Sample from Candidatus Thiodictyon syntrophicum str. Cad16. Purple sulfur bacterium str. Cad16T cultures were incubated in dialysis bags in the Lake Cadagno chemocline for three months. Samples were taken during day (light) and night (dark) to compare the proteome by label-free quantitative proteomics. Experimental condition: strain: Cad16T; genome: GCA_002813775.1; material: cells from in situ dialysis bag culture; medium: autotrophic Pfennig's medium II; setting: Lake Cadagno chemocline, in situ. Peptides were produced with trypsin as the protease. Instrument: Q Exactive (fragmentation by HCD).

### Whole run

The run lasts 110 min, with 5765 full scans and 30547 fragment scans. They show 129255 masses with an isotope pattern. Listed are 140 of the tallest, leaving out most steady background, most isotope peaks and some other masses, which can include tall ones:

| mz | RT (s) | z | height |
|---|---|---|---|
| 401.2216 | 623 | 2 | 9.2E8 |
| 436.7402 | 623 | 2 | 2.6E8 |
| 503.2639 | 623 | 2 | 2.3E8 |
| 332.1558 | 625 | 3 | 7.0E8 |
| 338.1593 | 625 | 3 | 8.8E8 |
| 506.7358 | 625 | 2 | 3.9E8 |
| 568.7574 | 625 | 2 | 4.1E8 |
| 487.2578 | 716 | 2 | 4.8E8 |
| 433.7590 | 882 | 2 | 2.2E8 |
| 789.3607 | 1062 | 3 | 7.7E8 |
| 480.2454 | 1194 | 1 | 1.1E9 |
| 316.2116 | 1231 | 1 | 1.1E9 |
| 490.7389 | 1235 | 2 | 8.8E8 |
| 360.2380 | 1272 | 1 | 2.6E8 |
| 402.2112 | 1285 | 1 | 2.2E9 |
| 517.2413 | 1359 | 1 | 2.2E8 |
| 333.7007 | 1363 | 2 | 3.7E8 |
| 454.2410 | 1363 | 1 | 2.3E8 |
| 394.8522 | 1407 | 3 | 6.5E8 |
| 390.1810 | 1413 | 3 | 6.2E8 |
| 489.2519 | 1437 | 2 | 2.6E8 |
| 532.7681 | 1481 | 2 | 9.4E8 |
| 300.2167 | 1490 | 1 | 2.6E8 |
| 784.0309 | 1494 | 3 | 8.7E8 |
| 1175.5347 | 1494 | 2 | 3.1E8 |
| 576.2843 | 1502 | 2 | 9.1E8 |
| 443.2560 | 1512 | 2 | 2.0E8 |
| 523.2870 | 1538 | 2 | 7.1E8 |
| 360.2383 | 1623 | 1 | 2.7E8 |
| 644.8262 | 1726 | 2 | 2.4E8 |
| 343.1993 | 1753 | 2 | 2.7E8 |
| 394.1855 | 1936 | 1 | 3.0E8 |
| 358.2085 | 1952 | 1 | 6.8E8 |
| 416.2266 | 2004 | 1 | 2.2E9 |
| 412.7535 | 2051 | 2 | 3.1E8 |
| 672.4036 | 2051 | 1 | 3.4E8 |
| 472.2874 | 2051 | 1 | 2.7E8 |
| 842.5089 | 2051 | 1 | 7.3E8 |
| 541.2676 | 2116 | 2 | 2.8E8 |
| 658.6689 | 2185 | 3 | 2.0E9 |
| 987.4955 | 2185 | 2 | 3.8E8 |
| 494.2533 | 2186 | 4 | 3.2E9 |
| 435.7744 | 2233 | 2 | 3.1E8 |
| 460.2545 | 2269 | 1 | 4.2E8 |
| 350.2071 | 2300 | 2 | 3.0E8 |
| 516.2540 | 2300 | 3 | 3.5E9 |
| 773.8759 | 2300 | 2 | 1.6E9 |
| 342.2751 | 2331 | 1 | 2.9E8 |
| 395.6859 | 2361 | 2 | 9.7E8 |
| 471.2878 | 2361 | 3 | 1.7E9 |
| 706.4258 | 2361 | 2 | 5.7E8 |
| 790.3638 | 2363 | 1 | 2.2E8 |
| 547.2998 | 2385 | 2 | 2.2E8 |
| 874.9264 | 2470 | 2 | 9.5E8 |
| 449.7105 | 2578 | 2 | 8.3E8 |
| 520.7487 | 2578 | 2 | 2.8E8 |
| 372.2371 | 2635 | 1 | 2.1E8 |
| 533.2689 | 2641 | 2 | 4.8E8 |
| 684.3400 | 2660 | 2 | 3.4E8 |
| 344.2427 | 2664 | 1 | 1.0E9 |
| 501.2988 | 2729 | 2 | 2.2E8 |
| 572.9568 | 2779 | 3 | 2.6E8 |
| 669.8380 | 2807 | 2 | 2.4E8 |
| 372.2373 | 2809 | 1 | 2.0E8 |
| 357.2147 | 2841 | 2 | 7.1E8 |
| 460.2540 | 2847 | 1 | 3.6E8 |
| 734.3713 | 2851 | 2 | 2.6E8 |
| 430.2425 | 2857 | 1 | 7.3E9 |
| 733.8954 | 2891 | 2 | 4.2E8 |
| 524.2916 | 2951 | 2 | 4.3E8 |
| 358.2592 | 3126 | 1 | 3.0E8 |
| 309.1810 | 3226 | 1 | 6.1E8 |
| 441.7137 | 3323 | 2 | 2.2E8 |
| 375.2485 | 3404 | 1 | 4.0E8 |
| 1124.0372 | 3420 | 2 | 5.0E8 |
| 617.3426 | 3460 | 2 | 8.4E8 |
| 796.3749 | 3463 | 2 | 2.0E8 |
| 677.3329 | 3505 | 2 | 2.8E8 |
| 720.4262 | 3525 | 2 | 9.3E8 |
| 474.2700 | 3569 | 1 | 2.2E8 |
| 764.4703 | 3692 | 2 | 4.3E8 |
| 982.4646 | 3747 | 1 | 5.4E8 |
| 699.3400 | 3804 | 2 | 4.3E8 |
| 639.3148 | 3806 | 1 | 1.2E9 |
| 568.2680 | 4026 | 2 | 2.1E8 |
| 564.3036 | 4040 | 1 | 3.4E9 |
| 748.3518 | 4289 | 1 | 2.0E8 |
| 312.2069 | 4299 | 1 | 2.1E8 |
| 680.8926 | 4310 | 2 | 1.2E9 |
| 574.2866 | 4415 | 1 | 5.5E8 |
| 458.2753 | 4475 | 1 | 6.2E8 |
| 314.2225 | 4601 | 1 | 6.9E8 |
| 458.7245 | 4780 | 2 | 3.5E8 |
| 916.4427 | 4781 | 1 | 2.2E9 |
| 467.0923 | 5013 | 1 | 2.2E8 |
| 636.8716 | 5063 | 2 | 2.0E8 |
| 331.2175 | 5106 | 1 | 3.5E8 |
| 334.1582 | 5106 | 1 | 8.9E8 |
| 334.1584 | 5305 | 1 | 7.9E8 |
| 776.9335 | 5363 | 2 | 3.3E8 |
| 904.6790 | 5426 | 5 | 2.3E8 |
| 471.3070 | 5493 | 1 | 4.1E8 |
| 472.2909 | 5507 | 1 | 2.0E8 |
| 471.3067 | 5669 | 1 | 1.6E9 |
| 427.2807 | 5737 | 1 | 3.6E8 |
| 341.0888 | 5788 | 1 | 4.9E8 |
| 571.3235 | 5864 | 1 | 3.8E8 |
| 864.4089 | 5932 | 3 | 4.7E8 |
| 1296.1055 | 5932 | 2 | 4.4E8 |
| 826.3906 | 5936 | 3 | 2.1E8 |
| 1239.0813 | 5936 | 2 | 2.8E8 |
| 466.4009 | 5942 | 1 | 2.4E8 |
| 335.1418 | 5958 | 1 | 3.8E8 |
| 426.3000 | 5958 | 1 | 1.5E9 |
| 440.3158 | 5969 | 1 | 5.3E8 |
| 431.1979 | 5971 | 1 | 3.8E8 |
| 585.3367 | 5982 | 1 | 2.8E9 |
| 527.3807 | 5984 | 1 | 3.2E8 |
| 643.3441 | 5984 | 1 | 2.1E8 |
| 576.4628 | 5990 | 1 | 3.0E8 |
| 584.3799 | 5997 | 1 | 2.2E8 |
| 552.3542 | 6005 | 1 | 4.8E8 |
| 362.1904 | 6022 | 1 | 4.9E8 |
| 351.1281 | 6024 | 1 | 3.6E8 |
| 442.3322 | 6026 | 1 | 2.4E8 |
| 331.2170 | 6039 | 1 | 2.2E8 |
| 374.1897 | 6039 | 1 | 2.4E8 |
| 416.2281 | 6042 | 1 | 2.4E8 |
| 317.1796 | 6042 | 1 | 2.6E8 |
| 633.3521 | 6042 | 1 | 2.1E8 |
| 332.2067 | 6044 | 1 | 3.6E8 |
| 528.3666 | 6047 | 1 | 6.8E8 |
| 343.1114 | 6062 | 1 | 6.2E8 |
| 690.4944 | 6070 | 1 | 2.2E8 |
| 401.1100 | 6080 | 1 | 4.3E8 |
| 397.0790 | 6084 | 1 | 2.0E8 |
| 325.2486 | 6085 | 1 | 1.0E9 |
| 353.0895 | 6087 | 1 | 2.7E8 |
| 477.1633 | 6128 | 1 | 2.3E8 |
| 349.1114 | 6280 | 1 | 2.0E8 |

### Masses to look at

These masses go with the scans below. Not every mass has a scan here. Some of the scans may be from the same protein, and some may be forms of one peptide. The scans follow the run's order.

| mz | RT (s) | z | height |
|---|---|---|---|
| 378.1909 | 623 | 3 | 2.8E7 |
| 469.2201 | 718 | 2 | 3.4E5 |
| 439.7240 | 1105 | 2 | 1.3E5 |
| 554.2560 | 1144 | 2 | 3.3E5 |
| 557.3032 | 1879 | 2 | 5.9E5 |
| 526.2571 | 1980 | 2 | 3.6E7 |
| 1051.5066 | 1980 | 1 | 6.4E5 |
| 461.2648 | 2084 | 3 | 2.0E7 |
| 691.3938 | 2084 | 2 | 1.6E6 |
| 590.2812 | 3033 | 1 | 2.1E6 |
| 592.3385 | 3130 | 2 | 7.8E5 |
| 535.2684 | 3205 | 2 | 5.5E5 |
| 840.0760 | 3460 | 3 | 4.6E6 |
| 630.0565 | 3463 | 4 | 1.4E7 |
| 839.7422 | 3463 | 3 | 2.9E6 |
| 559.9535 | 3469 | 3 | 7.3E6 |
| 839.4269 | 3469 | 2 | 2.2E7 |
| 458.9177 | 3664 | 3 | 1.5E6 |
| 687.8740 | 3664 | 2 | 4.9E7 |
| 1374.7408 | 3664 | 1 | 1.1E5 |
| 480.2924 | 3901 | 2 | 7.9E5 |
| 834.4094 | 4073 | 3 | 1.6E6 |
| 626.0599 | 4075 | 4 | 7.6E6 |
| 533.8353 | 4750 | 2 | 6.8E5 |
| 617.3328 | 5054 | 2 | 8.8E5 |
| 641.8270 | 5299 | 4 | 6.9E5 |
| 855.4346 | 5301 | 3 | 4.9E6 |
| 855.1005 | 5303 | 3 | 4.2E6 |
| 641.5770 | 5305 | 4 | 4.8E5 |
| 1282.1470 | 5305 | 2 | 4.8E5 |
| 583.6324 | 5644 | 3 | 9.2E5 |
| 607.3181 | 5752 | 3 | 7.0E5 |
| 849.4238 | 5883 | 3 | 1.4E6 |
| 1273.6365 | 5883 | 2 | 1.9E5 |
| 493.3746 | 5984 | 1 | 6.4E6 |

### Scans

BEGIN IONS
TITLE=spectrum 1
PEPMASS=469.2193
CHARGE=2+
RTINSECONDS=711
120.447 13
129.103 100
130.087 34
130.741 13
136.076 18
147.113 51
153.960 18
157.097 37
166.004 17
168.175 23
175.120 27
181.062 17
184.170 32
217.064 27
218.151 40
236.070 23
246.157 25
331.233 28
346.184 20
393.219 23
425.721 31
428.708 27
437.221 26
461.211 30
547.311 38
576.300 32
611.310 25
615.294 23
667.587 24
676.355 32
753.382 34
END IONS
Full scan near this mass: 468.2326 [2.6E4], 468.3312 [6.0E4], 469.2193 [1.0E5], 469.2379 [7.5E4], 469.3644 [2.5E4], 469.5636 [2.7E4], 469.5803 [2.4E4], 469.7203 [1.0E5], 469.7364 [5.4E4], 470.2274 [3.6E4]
Shortlist:
1) M(ox)NETDLAK | strong, 95%
Assignments: {"y1": 147.113, "y2": 218.151, "y3": 331.233, "y5": 547.311, "y6": 676.355, "y1-H2O": 129.103, "y1-NH3": 130.087, "parent-CH4SO++": 437.221}

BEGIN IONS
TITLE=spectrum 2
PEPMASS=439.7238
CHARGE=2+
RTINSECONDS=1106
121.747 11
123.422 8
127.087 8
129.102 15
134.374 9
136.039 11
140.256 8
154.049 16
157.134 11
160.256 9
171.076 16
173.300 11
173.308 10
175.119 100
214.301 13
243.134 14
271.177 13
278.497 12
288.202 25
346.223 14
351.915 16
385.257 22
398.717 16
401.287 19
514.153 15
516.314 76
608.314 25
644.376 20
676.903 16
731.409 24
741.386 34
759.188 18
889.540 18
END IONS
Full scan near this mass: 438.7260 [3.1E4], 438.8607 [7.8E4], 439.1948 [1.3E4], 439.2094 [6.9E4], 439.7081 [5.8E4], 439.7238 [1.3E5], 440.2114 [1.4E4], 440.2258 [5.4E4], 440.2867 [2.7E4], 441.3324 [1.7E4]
Shortlist:
1) M(ox)SQVLER | moderate, 80%
2) anything else | very weak, 20%
Assignments: {"y1": 175.119, "y4": 516.314, "y5": 644.376, "y6": 731.409, "b2-CH4SO": 171.076}

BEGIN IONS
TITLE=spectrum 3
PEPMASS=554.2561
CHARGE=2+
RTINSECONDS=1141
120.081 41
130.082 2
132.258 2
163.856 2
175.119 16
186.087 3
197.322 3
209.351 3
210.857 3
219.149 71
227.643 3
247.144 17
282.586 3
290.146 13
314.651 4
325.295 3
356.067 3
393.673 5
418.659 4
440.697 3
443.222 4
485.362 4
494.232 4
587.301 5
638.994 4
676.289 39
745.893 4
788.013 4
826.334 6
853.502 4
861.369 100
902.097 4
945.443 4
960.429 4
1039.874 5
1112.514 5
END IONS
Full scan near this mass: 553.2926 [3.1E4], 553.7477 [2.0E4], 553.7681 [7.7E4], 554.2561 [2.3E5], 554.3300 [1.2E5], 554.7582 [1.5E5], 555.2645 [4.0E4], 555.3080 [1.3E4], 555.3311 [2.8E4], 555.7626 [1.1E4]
Shortlist:
1) FVGQGEAEDR | very strong, 99%
Assignments: {"y1": 175.119, "y2": 290.146, "y6": 676.289, "y8": 861.369, "y9": 960.429, "b2": 247.144, "y7-H2O++": 393.673, "a2": 219.149, "GQ internal": 186.087, "imm(F)": 120.081}

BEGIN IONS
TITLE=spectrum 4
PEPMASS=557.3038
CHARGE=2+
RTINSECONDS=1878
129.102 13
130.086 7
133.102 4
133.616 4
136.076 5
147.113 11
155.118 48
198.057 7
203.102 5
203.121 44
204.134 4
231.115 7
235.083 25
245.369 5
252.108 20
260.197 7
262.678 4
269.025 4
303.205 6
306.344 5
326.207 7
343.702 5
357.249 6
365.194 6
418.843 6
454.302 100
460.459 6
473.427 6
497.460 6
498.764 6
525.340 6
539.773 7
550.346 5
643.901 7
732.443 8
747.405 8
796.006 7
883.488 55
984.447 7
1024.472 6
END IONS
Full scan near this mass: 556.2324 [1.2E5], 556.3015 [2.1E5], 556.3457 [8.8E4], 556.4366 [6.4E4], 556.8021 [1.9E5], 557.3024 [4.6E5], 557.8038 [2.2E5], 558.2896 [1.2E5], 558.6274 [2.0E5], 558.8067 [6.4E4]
Shortlist:
1) VMTEQAPPLK | very strong, 99%
Assignments: {"y1": 147.113, "y2": 260.197, "y3": 357.249, "y4": 454.302, "y5": 525.340, "y8": 883.488, "b2": 231.115, "y1-H2O": 129.102, "y1-NH3": 130.086, "y9-H2O++": 498.764, "a2": 203.121}

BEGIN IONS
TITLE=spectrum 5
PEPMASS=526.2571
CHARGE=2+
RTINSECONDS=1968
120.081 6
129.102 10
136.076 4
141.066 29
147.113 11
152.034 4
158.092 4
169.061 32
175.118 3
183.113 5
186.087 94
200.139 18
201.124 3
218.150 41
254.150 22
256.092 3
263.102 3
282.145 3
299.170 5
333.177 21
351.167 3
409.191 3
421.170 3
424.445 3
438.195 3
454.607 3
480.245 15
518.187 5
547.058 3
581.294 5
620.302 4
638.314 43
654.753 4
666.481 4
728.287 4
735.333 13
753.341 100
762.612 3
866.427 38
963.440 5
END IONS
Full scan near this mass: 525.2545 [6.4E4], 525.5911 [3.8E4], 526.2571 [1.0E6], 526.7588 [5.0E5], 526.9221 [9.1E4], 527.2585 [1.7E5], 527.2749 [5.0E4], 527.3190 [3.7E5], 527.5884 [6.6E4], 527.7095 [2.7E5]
Shortlist:
1) ANLDGTFDAK | very strong, 99%
Assignments: {"y1": 147.113, "y2": 218.150, "y3": 333.177, "y4": 480.245, "y5": 581.294, "y6": 638.314, "y7": 753.341, "y8": 866.427, "b2": 186.087, "b3": 299.170, "y1-H2O": 129.102, "y2-H2O": 200.139, "y2-NH3": 201.124, "y6-H2O": 620.302, "y7-H2O": 735.333, "y9-NH3": 963.440, "b2-NH3": 169.061, "b3-NH3": 282.145, "a2": 158.092, "FD internal": 263.102, "DGTF internal": 421.170, "imm(F)": 120.081}

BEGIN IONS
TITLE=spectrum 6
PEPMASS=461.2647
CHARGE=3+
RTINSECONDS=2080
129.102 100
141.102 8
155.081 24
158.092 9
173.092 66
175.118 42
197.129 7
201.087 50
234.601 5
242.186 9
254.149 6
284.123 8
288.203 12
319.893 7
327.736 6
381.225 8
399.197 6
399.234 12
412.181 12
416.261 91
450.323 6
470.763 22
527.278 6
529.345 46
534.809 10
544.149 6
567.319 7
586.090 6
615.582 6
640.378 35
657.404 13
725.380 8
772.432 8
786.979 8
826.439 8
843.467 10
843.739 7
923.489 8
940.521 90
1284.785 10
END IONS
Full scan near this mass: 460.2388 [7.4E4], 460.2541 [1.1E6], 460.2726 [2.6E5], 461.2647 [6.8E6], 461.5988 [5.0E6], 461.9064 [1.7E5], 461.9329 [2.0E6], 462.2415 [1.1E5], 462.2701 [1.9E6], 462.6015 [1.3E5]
Shortlist:
1) AEIKPADQIQIR | very strong, 99%
Assignments: {"y1": 175.118, "y2": 288.203, "y3": 416.261, "y4": 529.345, "y5": 657.404, "y6": 772.432, "y7": 843.467, "y8": 940.521, "y8++": 470.763, "y9++": 534.809, "b2": 201.087, "b7": 725.380, "y1-NH3": 158.092, "y3-NH3": 399.234, "y5-NH3": 640.378, "y7-NH3": 826.439, "y8-NH3": 923.489, "a2": 173.092, "IK internal": 242.186, "PAD internal": 284.123, "PADQ internal": 412.181}

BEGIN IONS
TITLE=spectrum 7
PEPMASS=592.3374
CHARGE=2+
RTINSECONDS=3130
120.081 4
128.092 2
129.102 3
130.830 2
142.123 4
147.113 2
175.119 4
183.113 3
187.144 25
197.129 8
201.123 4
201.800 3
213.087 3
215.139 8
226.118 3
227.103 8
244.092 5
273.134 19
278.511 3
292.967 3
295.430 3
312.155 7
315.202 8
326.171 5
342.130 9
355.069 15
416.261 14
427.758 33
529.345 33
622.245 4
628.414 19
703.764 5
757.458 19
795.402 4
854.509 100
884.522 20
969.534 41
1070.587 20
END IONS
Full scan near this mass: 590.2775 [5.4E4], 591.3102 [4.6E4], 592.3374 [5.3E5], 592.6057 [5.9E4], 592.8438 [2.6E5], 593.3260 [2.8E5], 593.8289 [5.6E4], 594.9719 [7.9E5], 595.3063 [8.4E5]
Shortlist:
1) ITDPEVIAAVR | very strong, 99%
Assignments: {"y1": 175.119, "y4": 416.261, "y5": 529.345, "y6": 628.414, "y7": 757.458, "y8": 854.509, "y8++": 427.758, "y9": 969.534, "y10": 1070.587, "b2": 215.139, "b2-H2O": 197.129, "b3-H2O": 312.155, "a2": 187.144, "DP internal": 213.087, "PE internal": 227.103, "PEV internal": 326.171, "DPE internal": 342.130}

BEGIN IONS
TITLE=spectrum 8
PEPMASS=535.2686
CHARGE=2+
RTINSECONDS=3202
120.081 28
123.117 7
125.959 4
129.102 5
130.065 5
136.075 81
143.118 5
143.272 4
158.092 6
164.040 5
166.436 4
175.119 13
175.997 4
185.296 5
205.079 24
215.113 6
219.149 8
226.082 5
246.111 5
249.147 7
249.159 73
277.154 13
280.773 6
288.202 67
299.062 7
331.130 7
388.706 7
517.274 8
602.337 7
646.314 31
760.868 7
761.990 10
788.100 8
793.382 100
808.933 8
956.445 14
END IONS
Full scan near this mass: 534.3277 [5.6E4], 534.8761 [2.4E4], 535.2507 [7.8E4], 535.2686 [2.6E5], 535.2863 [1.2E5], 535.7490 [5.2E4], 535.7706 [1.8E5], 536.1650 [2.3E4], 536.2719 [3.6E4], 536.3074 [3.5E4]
Shortlist:
1) LYFENDLR | very strong, 99%
Assignments: {"y1": 175.119, "y2": 288.202, "y4": 517.274, "y5": 646.314, "y6": 793.382, "y7": 956.445, "b2": 277.154, "y1-NH3": 158.092, "a2": 249.159, "imm(F)": 120.081, "imm(Y)": 136.075}

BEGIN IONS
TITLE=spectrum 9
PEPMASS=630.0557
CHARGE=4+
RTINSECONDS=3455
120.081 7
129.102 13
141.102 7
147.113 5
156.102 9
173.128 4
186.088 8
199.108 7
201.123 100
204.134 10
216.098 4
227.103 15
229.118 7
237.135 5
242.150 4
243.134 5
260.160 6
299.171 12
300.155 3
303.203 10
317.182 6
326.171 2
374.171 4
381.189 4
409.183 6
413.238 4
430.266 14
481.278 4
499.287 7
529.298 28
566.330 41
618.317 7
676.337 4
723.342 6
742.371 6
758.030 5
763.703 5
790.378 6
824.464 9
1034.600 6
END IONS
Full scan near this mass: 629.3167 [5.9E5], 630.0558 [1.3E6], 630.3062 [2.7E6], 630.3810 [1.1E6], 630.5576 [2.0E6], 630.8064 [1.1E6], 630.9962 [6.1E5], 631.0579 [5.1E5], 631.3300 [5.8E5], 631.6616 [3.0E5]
Shortlist:
1) DIGDVHTNVKPEFFQNM(ox)PEVGK | strong, 90%
Assignments: {"y1": 147.113, "y2": 204.134, "y3": 303.203, "y5": 529.298, "y6": 676.337, "y7": 790.378, "y20+++": 763.703, "b2": 229.118, "y1-H2O": 129.102, "a2": 201.123, "PE-CO internal": 199.108, "TN internal": 216.098, "PE internal": 227.103, "VH internal": 237.135, "PEV internal": 326.171, "PEF internal": 374.171, "GDVH internal": 409.183, "imm(F)": 120.081}

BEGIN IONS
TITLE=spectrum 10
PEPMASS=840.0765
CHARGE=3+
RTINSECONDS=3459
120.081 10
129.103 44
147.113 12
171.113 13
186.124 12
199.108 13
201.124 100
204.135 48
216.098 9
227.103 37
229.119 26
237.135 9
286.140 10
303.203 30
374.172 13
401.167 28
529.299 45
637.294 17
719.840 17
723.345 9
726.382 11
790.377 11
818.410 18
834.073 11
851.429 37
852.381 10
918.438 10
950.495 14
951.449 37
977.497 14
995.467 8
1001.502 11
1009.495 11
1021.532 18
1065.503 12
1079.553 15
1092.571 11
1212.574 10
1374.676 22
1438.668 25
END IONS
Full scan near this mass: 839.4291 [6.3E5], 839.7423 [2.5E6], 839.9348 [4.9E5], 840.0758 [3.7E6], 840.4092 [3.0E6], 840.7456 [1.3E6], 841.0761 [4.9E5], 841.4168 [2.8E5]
Shortlist:
1) DIGDVHTNVKPEFFQNM(ox)PEVGK at M+1 | very strong, 99%
Assignments: {"y1": 147.113, "y2": 204.135, "y3": 303.203, "y5": 529.299, "y7": 790.377, "y8": 918.438, "y9": 1065.503, "y10": 1212.574, "y12": 1438.668, "y12++": 719.840, "y17++": 1009.495, "b2": 229.119, "b3": 286.140, "b4": 401.167, "b6": 637.294, "b8": 852.381, "b9": 951.449, "b10": 1079.553, "y1-H2O": 129.103, "y2-H2O": 186.124, "y7-CH4SO": 726.382, "y9-CH4SO": 1001.502, "y12-CH4SO": 1374.676, "y17-CH4SO++": 977.497, "a2": 201.124, "parent-CH4SO+++": 818.410, "parent-NH3+++": 834.073, "IG internal": 171.113, "PE-CO internal": 199.108, "TN internal": 216.098, "PE internal": 227.103, "VH internal": 237.135, "PEF internal": 374.172, "imm(F)": 120.081}

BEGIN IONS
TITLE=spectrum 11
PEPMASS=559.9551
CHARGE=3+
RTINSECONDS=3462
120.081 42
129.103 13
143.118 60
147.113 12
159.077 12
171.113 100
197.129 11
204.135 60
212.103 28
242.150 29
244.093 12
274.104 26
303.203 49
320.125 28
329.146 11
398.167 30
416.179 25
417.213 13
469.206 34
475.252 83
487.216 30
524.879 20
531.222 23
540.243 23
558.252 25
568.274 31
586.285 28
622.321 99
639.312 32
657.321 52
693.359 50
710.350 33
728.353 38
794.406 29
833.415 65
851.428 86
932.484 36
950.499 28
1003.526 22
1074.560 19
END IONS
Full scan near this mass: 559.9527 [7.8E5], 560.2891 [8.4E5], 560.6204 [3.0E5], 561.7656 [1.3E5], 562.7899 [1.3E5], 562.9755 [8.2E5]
Shortlist:
1) VAATGDAAAVGTAFGDVGK | very strong, 99%
Assignments: {"y1": 147.113, "y2": 204.135, "y3": 303.203, "y5": 475.252, "y6": 622.321, "y7": 693.359, "y8": 794.406, "y9": 851.428, "y10": 950.499, "b2": 171.113, "b3": 242.150, "b7": 586.285, "b8": 657.321, "b9": 728.353, "y1-H2O": 129.103, "y9-H2O": 833.415, "y9-H2O++": 417.213, "y10-H2O": 932.484, "y11-H2O": 1003.526, "y12-H2O": 1074.560, "b7-H2O": 568.274, "b8-H2O": 639.312, "b9-H2O": 710.350, "a2": 143.118, "TG internal": 159.077, "GDA internal": 244.093, "TGD internal": 274.104, "FGD internal": 320.125, "DAAA internal": 329.146, "imm(F)": 120.081}

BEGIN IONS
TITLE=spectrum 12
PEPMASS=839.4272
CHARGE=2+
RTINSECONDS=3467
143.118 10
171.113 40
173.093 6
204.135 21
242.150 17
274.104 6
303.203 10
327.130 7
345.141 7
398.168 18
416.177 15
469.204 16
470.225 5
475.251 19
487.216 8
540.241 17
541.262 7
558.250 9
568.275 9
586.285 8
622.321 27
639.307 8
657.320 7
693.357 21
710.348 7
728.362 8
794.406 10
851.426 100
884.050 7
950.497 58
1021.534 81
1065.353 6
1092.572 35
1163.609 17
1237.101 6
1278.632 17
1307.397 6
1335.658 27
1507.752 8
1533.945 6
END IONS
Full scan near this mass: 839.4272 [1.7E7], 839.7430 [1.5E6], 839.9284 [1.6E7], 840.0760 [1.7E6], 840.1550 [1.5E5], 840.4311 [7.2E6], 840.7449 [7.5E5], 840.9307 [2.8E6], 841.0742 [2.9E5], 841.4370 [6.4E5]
Same neutral mass as scan 11, at another charge and at about the same time. The peaks in common include that scan's y2, y3, y5, y6, y7, y8, y9 and y10.
Shortlist:
1) VAATGDAAAVGTAFGDVGK | very strong, 99%
Assignments: {"y2": 204.135, "y3": 303.203, "y5": 475.251, "y6": 622.321, "y7": 693.357, "y8": 794.406, "y9": 851.426, "y10": 950.497, "y11": 1021.534, "y12": 1092.572, "y13": 1163.609, "y14": 1278.632, "y15": 1335.658, "y17": 1507.752, "b2": 171.113, "b3": 242.150, "b7": 586.285, "b8": 657.320, "b9": 728.362, "b7-H2O": 568.275, "b8-H2O": 639.307, "b9-H2O": 710.348, "a2": 143.118, "AT internal": 173.093, "TGD internal": 274.104, "ATGD internal": 345.141}

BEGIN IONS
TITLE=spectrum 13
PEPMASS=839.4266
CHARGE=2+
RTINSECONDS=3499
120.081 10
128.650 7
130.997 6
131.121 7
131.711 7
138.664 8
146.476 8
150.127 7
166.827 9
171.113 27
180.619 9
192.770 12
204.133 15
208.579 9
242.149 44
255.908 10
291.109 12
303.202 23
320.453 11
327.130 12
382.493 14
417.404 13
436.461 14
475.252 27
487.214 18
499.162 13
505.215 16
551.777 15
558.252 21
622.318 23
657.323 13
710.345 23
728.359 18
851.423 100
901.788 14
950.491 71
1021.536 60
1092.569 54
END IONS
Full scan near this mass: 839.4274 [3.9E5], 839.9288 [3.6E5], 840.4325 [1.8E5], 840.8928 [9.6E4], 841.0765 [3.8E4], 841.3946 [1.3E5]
The same precursor as scan 12. The peaks in common include that scan's y2, y3, y5, y6, y9, y10, y11 and y12.
Shortlist:
1) VAATGDAAAVGTAFGDVGK | very strong, 99%
Assignments: {"y2": 204.133, "y3": 303.202, "y5": 475.252, "y6": 622.318, "y9": 851.423, "y10": 950.491, "y11": 1021.536, "y12": 1092.569, "b2": 171.113, "b3": 242.149, "b8": 657.323, "b9": 728.359, "b9-H2O": 710.345, "imm(F)": 120.081}

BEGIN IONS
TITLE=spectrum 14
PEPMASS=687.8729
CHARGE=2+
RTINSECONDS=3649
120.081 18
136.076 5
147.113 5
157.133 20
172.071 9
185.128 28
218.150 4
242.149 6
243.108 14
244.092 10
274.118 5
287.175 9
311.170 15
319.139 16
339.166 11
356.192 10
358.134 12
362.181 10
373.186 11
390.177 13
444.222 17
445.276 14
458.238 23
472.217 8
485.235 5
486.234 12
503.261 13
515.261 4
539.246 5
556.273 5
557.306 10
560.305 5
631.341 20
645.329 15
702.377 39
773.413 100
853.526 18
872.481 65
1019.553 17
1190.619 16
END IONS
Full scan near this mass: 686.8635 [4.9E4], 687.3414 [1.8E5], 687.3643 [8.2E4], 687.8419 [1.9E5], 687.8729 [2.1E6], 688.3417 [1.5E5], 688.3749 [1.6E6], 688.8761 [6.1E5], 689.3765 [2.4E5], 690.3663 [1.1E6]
Shortlist:
1) LAGNFVAAADNLAK | very strong, 99%
Assignments: {"y1": 147.113, "y2": 218.150, "y4": 445.276, "y5": 560.305, "y6": 631.341, "y7": 702.377, "y8": 773.413, "y9": 872.481, "y10": 1019.553, "y12": 1190.619, "b2": 185.128, "b3": 242.149, "b4": 356.192, "b5": 503.261, "b4-NH3": 339.166, "b5-NH3": 486.234, "a2": 157.133, "GN internal": 172.071, "AGN internal": 243.108, "GNF internal": 319.139, "AGNF internal": 390.177, "imm(F)": 120.081}

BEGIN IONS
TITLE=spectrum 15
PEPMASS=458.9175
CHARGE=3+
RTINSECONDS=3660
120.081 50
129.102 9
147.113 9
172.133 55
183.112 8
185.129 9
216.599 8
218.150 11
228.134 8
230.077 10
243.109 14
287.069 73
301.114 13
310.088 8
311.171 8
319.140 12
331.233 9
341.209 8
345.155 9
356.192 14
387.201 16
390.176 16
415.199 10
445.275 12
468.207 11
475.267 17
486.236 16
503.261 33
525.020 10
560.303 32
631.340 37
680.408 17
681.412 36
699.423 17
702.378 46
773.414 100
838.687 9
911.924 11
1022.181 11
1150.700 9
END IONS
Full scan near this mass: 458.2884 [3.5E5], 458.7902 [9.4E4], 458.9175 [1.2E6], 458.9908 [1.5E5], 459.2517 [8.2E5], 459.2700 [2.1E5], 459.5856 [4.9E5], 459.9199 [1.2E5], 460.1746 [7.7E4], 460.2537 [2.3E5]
The same neutral mass as scan 14, in a different charge state and at about the same time. The peaks in common include that scan's b5, y1, y2, y4, y5, y6, y7 and y8.
Shortlist:
1) LAGNFVAAADNLAK | very strong, 99%
Assignments: {"y1": 147.113, "y2": 218.150, "y3": 331.233, "y4": 445.275, "y5": 560.303, "y6": 631.340, "y7": 702.378, "y8": 773.414, "b2": 185.129, "b4": 356.192, "b5": 503.261, "y1-H2O": 129.102, "b5-NH3": 486.236, "a5": 475.267, "NL internal": 228.134, "DN internal": 230.077, "AGN internal": 243.109, "ADN internal": 301.114, "GNF internal": 319.140, "AGNF internal": 390.176, "imm(F)": 120.081}

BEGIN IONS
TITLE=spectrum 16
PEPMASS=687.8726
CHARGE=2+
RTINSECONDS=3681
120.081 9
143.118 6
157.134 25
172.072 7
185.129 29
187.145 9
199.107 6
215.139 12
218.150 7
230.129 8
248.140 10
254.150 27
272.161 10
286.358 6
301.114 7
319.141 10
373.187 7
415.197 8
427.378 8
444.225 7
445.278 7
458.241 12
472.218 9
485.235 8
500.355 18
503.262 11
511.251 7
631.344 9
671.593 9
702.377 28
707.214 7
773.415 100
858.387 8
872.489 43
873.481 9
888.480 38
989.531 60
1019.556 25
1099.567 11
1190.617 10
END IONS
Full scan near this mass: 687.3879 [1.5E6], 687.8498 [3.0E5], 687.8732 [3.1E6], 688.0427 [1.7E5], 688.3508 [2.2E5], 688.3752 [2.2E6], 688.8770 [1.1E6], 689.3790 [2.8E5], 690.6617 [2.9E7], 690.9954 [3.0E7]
Same neutral mass as scan 15, in a different charge state and at about the same time. Recurring here: scan 15's b2, b5, y2, y4, y6, y7 and y8.
Shortlist:
1) LAGNFVAAADNLAK | very strong, 99%
Assignments: {"y2": 218.150, "y4": 445.278, "y6": 631.344, "y7": 702.377, "y8": 773.415, "y9": 872.489, "y10": 1019.556, "y12": 1190.617, "b2": 185.129, "b5": 503.262, "a2": 157.134, "GN internal": 172.072, "ADN internal": 301.114, "GNF internal": 319.141, "imm(F)": 120.081}

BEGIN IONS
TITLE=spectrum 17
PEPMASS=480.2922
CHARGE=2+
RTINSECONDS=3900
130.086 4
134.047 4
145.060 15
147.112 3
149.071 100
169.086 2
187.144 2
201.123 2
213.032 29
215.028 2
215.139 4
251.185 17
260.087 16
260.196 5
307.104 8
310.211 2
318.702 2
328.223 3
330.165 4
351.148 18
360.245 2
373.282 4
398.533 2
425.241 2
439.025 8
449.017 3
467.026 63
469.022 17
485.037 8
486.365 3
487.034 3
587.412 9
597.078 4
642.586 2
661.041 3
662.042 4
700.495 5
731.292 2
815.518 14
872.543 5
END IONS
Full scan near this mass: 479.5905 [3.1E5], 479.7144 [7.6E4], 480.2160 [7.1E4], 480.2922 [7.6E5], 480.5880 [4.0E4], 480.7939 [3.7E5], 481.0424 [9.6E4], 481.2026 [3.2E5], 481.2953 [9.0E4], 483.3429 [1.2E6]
Shortlist:
1) SGDLTLLLK | very strong, 99%
Assignments: {"y1": 147.112, "y2": 260.196, "y3": 373.282, "y4": 486.365, "y5": 587.412, "y6": 700.495, "y7": 815.518, "y8": 872.543, "b2": 145.060, "b3": 260.087, "y1-NH3": 130.086, "LTL-H2O internal": 310.211, "LTL internal": 328.223, "DLT internal": 330.165}

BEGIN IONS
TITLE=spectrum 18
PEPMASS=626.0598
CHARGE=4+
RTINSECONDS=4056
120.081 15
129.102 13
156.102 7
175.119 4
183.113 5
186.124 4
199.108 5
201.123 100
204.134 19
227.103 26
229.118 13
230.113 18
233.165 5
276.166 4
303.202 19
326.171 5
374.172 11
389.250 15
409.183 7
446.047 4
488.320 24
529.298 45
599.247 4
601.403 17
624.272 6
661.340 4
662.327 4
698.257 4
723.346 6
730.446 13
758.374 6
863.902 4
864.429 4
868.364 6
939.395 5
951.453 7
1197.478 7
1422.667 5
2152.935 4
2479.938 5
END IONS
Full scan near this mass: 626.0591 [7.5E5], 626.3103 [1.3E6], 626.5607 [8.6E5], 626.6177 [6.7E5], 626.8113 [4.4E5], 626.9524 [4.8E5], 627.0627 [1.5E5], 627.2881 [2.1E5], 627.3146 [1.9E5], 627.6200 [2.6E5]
Relative to scan 9, the neutral mass is about 15.98 Da lighter. Recurring here: scan 9's b2, y2, y3 and y5. Moved by the same mass, divided by the ion's charge: scan 9's y20+++ to 758.374.
Shortlist:
1) DIGDVHTNVKPEFFQNMPEVGK | strong, 90%
Assignments: {"y2": 204.134, "y3": 303.202, "y5": 529.298, "y12": 1422.667, "y20+++": 758.374, "b2": 229.118, "b9": 951.453, "b15++": 864.429, "y1-H2O": 129.102, "y2-H2O": 186.124, "a2": 201.123, "PE-CO internal": 199.108, "PE internal": 227.103, "PEV internal": 326.171, "PEF internal": 374.172, "GDVH internal": 409.183, "imm(F)": 120.081}

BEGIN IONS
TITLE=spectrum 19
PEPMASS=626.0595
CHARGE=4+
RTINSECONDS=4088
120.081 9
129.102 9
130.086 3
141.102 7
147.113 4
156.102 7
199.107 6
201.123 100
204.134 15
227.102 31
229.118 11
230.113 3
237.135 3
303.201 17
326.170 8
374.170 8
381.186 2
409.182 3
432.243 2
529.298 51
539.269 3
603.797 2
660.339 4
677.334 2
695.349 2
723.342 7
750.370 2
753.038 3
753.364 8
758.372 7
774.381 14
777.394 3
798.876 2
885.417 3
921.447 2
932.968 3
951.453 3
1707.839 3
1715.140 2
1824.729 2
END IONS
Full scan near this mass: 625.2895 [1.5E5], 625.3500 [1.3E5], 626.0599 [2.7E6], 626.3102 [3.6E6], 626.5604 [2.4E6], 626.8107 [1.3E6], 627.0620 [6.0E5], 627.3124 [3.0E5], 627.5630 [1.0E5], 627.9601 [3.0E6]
The same precursor as scan 18. Recurring here: scan 18's b2, b9, y2, y3, y5 and y20+++.
Shortlist:
1) DIGDVHTNVKPEFFQNMPEVGK | strong, 90%
Assignments: {"y1": 147.113, "y2": 204.134, "y3": 303.201, "y4": 432.243, "y5": 529.298, "y6": 660.339, "y7": 774.381, "y16++": 932.968, "y20+++": 758.372, "b2": 229.118, "b9": 951.453, "b16++": 921.447, "y1-H2O": 129.102, "y1-NH3": 130.086, "y8-NH3": 885.417, "a2": 201.123, "PE-CO internal": 199.107, "PE internal": 227.102, "VH internal": 237.135, "PEV internal": 326.170, "PEF internal": 374.170, "GDVH internal": 409.182, "imm(F)": 120.081}

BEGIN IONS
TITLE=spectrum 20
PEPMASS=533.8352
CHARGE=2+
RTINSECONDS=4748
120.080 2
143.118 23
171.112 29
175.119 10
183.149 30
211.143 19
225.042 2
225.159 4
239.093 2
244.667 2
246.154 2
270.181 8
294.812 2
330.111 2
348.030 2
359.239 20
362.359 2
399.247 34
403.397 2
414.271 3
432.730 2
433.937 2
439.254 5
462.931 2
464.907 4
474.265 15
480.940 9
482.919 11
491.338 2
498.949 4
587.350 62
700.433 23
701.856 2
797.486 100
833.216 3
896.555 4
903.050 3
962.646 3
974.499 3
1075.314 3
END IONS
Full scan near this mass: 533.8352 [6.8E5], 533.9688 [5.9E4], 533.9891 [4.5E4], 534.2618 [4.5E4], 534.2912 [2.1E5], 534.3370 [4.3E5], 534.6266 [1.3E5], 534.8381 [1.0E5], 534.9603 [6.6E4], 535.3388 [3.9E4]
Shortlist:
1) GIVPIIDLAR | very strong, 99%
Assignments: {"y1": 175.119, "y2": 246.154, "y3": 359.239, "y4": 474.265, "y5": 587.350, "y6": 700.433, "y7": 797.486, "y7++": 399.247, "y8": 896.555, "b2": 171.112, "b3": 270.181, "a2": 143.118, "PI-CO internal": 183.149, "PI internal": 211.143, "PIID internal": 439.254}

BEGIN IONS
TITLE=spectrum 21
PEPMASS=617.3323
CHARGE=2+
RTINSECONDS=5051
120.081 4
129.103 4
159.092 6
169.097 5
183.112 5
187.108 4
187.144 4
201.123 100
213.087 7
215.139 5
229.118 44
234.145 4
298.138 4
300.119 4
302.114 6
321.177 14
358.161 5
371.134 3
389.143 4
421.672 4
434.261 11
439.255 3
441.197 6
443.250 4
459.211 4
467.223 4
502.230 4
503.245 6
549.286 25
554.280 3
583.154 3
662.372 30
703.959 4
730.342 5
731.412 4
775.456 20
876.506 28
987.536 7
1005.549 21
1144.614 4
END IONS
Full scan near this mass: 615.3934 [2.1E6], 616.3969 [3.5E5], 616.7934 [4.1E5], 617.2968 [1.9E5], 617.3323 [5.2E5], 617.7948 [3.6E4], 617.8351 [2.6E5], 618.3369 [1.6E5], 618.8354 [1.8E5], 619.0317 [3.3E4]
Shortlist:
1) DLETLIDISSK | very strong, 99%
Assignments: {"y2": 234.145, "y3": 321.177, "y4": 434.261, "y5": 549.286, "y6": 662.372, "y7": 775.456, "y8": 876.506, "y9": 1005.549, "b2": 229.118, "b3": 358.161, "b4": 459.211, "y1-H2O": 129.103, "y9-H2O": 987.536, "b4-H2O": 441.197, "b5-H2O": 554.280, "a2": 201.123, "TL-CO internal": 187.144, "TL internal": 215.139, "TLID internal": 443.250}

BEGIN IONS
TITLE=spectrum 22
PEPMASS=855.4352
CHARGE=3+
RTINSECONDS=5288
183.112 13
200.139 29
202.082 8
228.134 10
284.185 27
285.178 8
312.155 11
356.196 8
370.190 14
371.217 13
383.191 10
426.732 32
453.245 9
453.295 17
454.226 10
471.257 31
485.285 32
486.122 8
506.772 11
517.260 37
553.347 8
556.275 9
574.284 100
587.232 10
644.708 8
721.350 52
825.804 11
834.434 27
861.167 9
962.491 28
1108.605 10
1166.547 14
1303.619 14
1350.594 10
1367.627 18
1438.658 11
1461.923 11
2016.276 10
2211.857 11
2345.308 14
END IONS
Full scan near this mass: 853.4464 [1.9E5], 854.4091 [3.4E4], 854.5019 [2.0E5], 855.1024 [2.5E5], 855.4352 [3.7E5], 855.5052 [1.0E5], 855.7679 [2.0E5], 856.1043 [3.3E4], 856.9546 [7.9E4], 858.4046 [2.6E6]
Shortlist:
1) QVTAAANTIAAIANSGM(ox)GALFGPGTDK at M+1 | strong, 90%
Assignments: {"y5": 517.260, "y6": 574.284, "y7": 721.350, "y8": 834.434, "y9++": 453.245, "y10": 962.491, "y12": 1166.547, "y14": 1367.627, "y15": 1438.658, "b2": 228.134, "b5": 471.257, "y6-H2O": 556.275, "y14-CH4SO": 1303.619, "y14-NH3": 1350.594, "b3-NH3": 312.155, "b4-NH3": 383.191, "b5-NH3": 454.226, "b12-NH3": 1108.605, "a2": 200.139, "NS internal": 202.082}

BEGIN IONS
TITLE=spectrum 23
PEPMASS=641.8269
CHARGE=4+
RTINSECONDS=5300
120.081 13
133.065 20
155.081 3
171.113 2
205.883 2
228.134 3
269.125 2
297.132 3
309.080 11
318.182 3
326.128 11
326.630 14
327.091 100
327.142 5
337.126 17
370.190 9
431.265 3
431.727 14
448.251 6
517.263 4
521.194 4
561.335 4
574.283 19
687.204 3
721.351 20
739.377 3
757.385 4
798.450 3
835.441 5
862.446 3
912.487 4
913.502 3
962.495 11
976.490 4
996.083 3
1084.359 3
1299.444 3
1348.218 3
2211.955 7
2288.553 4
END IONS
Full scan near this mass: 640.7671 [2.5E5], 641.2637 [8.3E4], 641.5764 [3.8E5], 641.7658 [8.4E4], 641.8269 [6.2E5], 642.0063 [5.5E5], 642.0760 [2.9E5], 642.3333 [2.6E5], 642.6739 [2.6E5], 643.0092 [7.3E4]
Shortlist:
1) QVTAAANTIAAIANSGM(ox)GALFGPGTDK at M+1 | weak, 60%
2) anything else | weak, 40%
Assignments: {"y5": 517.263, "y6": 574.283, "y7": 721.351, "y10": 962.495, "b2": 228.134, "b8": 757.385, "b8-H2O": 739.377, "LFG internal": 318.182, "imm(F)": 120.081}

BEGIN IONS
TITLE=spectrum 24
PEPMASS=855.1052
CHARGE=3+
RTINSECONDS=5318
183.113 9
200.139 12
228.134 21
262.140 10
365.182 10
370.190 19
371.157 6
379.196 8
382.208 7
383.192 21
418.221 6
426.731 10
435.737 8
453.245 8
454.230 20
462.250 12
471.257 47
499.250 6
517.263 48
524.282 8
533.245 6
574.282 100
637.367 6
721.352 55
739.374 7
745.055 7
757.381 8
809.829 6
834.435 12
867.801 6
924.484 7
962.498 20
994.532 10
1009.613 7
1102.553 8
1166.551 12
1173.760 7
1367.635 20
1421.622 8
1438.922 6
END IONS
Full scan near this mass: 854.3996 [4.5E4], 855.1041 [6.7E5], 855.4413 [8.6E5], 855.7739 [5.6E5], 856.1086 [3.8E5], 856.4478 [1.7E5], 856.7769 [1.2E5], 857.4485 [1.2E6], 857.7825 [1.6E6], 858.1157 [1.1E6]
Shortlist:
1) QVTAAANTIAAIANSGM(ox)GALFGPGTDK | strong, 90%
Assignments: {"y2": 262.140, "y5": 517.263, "y6": 574.282, "y7": 721.352, "y8": 834.435, "y9++": 453.245, "y10": 962.498, "y12": 1166.551, "y14": 1367.635, "b2": 228.134, "b5": 471.257, "b8": 757.381, "y5-H2O": 499.250, "y12-CH4SO": 1102.553, "y15-NH3": 1421.622, "b4-H2O": 382.208, "b4-NH3": 383.192, "b5-NH3": 454.230, "b6-H2O": 524.282, "b8-H2O": 739.374, "b10-NH3": 924.484, "b11-H2O": 994.532, "a2": 200.139, "PGTD internal": 371.157}

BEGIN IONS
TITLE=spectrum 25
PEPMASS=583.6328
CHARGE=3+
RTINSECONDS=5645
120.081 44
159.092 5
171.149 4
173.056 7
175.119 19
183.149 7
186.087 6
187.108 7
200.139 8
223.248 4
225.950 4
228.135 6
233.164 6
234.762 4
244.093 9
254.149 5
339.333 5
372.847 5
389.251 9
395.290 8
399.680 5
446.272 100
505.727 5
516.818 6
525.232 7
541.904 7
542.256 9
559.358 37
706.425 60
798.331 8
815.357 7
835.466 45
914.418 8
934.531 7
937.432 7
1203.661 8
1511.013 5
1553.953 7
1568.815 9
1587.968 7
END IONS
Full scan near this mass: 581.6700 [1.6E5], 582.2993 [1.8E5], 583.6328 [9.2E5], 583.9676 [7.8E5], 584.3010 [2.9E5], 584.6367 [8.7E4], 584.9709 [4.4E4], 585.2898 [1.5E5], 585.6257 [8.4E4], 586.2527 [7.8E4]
Shortlist:
1) DGAANLSDAVEFIGTLR | very strong, 99%
Assignments: {"y1": 175.119, "y3": 389.251, "y4": 446.272, "y5": 559.358, "y6": 706.425, "y7": 835.466, "y8": 934.531, "b2": 173.056, "b3": 244.093, "b6": 542.256, "b9": 815.357, "b10": 914.418, "b6-NH3": 525.232, "b9-NH3": 798.331, "AN internal": 186.087, "NL-CO internal": 200.139, "NL internal": 228.135, "imm(F)": 120.081}

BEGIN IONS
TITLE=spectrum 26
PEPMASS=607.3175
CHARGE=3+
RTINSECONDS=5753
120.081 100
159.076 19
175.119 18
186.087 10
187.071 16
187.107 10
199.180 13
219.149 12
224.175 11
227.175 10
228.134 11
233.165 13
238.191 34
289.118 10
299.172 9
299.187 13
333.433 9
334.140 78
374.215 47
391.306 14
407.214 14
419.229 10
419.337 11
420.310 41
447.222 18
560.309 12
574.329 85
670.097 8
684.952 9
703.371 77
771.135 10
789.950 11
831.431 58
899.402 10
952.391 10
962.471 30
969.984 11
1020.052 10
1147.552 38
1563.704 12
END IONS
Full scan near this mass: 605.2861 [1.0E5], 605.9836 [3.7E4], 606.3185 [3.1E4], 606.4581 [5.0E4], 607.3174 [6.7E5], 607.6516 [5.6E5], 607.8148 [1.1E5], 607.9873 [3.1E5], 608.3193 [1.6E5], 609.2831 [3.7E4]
Shortlist:
1) DAFLLINAMQESLAQR | very strong, 99%
Assignments: {"y1": 175.119, "y3": 374.215, "y5": 574.329, "y6": 703.371, "y7": 831.431, "y8": 962.471, "y10": 1147.552, "b2": 187.071, "b3": 334.140, "b4": 447.222, "b5": 560.309, "y7-H2O++": 407.214, "a2": 159.076, "a4": 419.229, "NA internal": 186.087, "LL-CO internal": 199.180, "LL internal": 227.175, "IN internal": 228.134, "INA internal": 299.172, "imm(F)": 120.081}

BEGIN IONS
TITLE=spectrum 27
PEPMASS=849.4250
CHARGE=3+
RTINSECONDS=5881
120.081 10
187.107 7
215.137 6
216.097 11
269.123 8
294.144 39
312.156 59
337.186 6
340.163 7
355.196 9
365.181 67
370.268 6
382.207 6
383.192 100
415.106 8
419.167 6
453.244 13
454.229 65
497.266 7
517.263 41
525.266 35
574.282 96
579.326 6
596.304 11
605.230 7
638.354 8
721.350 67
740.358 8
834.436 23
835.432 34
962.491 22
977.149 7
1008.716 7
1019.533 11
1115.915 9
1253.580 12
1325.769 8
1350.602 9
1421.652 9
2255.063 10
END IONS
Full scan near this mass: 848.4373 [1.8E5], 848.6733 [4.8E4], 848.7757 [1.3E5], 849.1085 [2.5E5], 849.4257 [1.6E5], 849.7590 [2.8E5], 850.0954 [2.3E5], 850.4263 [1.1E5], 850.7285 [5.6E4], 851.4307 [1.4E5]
Against scan 24, this peptide measures about 17.04 Da lighter. The peaks in common include that scan's y5, y6, y7, y8, y9++ and y10.
Shortlist:
1) (pyro)-QVTAAANTIAAIANSGM(ox)GALFGPGTDK | strong, 90%
Assignments: {"y5": 517.263, "y6": 574.282, "y7": 721.350, "y8": 834.436, "y9++": 453.244, "y10": 962.491, "y13": 1253.580, "b3": 312.156, "b4": 383.192, "b5": 454.229, "b6": 525.266, "b8": 740.358, "y14-NH3": 1350.602, "b3-H2O": 294.144, "b4-H2O": 365.181, "b9-H2O": 835.432, "a4": 355.196, "TI internal": 215.137, "NT internal": 216.097, "imm(F)": 120.081}

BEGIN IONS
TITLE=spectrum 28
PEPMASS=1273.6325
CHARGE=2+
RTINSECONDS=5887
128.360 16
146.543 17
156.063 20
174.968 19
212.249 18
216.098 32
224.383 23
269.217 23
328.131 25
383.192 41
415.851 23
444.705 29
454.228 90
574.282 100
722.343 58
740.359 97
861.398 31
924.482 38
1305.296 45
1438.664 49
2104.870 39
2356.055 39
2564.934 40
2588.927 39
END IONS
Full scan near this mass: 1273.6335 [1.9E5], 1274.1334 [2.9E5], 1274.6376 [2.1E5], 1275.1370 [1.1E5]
Same neutral mass as scan 27, in a different charge state and at about the same time. Recurring here: scan 27's b4, b5, b8 and y6.
Shortlist:
1) (pyro)-QVTAAANTIAAIANSGM(ox)GALFGPGTDK | weak, 60%
2) anything else | weak, 40%
Assignments: {"y6": 574.282, "y15": 1438.664, "b4": 383.192, "b5": 454.228, "b8": 740.359, "b10": 924.482, "b8-H2O": 722.343, "NT internal": 216.098}

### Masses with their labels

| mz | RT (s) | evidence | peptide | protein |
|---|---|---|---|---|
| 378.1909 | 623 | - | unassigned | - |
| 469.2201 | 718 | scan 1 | M(ox)NETDLAK | atpB |
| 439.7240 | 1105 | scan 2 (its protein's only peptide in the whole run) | M(ox)SQVLER (uncertain) | scpA, if the peptide is right (rests on one peptide) |
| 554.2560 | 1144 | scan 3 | FVGQGEAEDR | atpB |
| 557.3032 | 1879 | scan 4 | VMTEQAPPLK | pheS |
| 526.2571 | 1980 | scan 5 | ANLDGTFDAK | Cytochrome C (A0A2K8UB89) |
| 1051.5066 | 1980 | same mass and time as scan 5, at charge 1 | ANLDGTFDAK | Cytochrome C (A0A2K8UB89) |
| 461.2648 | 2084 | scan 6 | AEIKPADQIQIR | Cytochrome C (A0A2K8UB89) |
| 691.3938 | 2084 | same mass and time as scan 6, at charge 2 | AEIKPADQIQIR | Cytochrome C (A0A2K8UB89) |
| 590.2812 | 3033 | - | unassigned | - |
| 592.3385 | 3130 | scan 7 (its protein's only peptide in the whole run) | ITDPEVIAAVR | Nitrite reductase (A0A2K8UB44) (rests on one peptide) |
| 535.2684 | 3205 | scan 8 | LYFENDLR | pheS |
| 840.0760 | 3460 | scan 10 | DIGDVHTNVKPEFFQNM(ox)PEVGK at M+1 | Cytochrome C (A0A2K8UB89) |
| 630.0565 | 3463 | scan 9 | DIGDVHTNVKPEFFQNM(ox)PEVGK | Cytochrome C (A0A2K8UB89) |
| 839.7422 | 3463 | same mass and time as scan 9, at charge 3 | DIGDVHTNVKPEFFQNM(ox)PEVGK | Cytochrome C (A0A2K8UB89) |
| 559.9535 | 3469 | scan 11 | VAATGDAAAVGTAFGDVGK | Cytochrome C (A0A2K8UB89) |
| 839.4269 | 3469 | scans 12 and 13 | VAATGDAAAVGTAFGDVGK | Cytochrome C (A0A2K8UB89) |
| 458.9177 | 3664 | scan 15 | LAGNFVAAADNLAK | Cytochrome C (A0A2K8UB89) |
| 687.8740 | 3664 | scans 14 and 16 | LAGNFVAAADNLAK | Cytochrome C (A0A2K8UB89) |
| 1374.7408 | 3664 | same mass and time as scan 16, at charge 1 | LAGNFVAAADNLAK | Cytochrome C (A0A2K8UB89) |
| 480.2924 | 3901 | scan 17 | SGDLTLLLK | pheS |
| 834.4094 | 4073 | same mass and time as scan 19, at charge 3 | DIGDVHTNVKPEFFQNMPEVGK | Cytochrome C (A0A2K8UB89) |
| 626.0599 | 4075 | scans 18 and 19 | DIGDVHTNVKPEFFQNMPEVGK | Cytochrome C (A0A2K8UB89) |
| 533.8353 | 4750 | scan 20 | GIVPIIDLAR | Cyclic nucleotide-binding protein (A0A2K8UFR3) |
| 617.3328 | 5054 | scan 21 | DLETLIDISSK | Cyclic nucleotide-binding protein (A0A2K8UFR3) |
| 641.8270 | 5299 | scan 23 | QVTAAANTIAAIANSGM(ox)GALFGPGTDK at M+1 (uncertain) | Cytochrome C (A0A2K8UB89), if the peptide is right |
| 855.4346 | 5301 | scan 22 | QVTAAANTIAAIANSGM(ox)GALFGPGTDK at M+1 | Cytochrome C (A0A2K8UB89) |
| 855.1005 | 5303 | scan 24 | QVTAAANTIAAIANSGM(ox)GALFGPGTDK | Cytochrome C (A0A2K8UB89) |
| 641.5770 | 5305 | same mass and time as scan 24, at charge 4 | QVTAAANTIAAIANSGM(ox)GALFGPGTDK | Cytochrome C (A0A2K8UB89) |
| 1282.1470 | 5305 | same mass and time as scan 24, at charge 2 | QVTAAANTIAAIANSGM(ox)GALFGPGTDK | Cytochrome C (A0A2K8UB89) |
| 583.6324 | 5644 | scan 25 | DGAANLSDAVEFIGTLR | Cyclic nucleotide-binding protein (A0A2K8UFR3) |
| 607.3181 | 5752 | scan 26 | DAFLLINAMQESLAQR | Cyclic nucleotide-binding protein (A0A2K8UFR3) |
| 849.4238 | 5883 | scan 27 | (pyro)-QVTAAANTIAAIANSGM(ox)GALFGPGTDK | Cytochrome C (A0A2K8UB89) |
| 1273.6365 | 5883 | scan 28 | (pyro)-QVTAAANTIAAIANSGM(ox)GALFGPGTDK (uncertain) | Cytochrome C (A0A2K8UB89), if the peptide is right |
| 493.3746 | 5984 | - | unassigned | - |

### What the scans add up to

- Scans 1 and 3: 2 peptides of V-type ATP synthase beta chain (atpB, A0A2K8UBM3, Candidatus Thiodictyon). These scans cover residues 413-422 and 446-453 of its 459 residues.
- Scans 4, 8 and 17: 3 peptides of Phenylalanine--tRNA ligase alpha subunit (pheS, A0A2K8UDX7, Candidatus Thiodictyon). These scans cover residues 40-48, 182-191 and 330-337 of its 343 residues.
- Scans 5, 6, 9, 10, 11, 12, 13, 14, 15, 16, 18, 19, 22, 24 and 27: 6 peptides of Cytochrome C (THSYN_19160, A0A2K8UB89, Candidatus Thiodictyon). These scans cover residues 24-35 and 51-142 of its 155 residues. Scans 23 and 28 may belong here too.
- Scans 20, 21, 25 and 26: 4 peptides of Cyclic nucleotide-binding protein (THSYN_27885, A0A2K8UFR3, Candidatus Thiodictyon). These scans cover residues 289-299, 512-521, 550-566 and 599-614 of its 621 residues.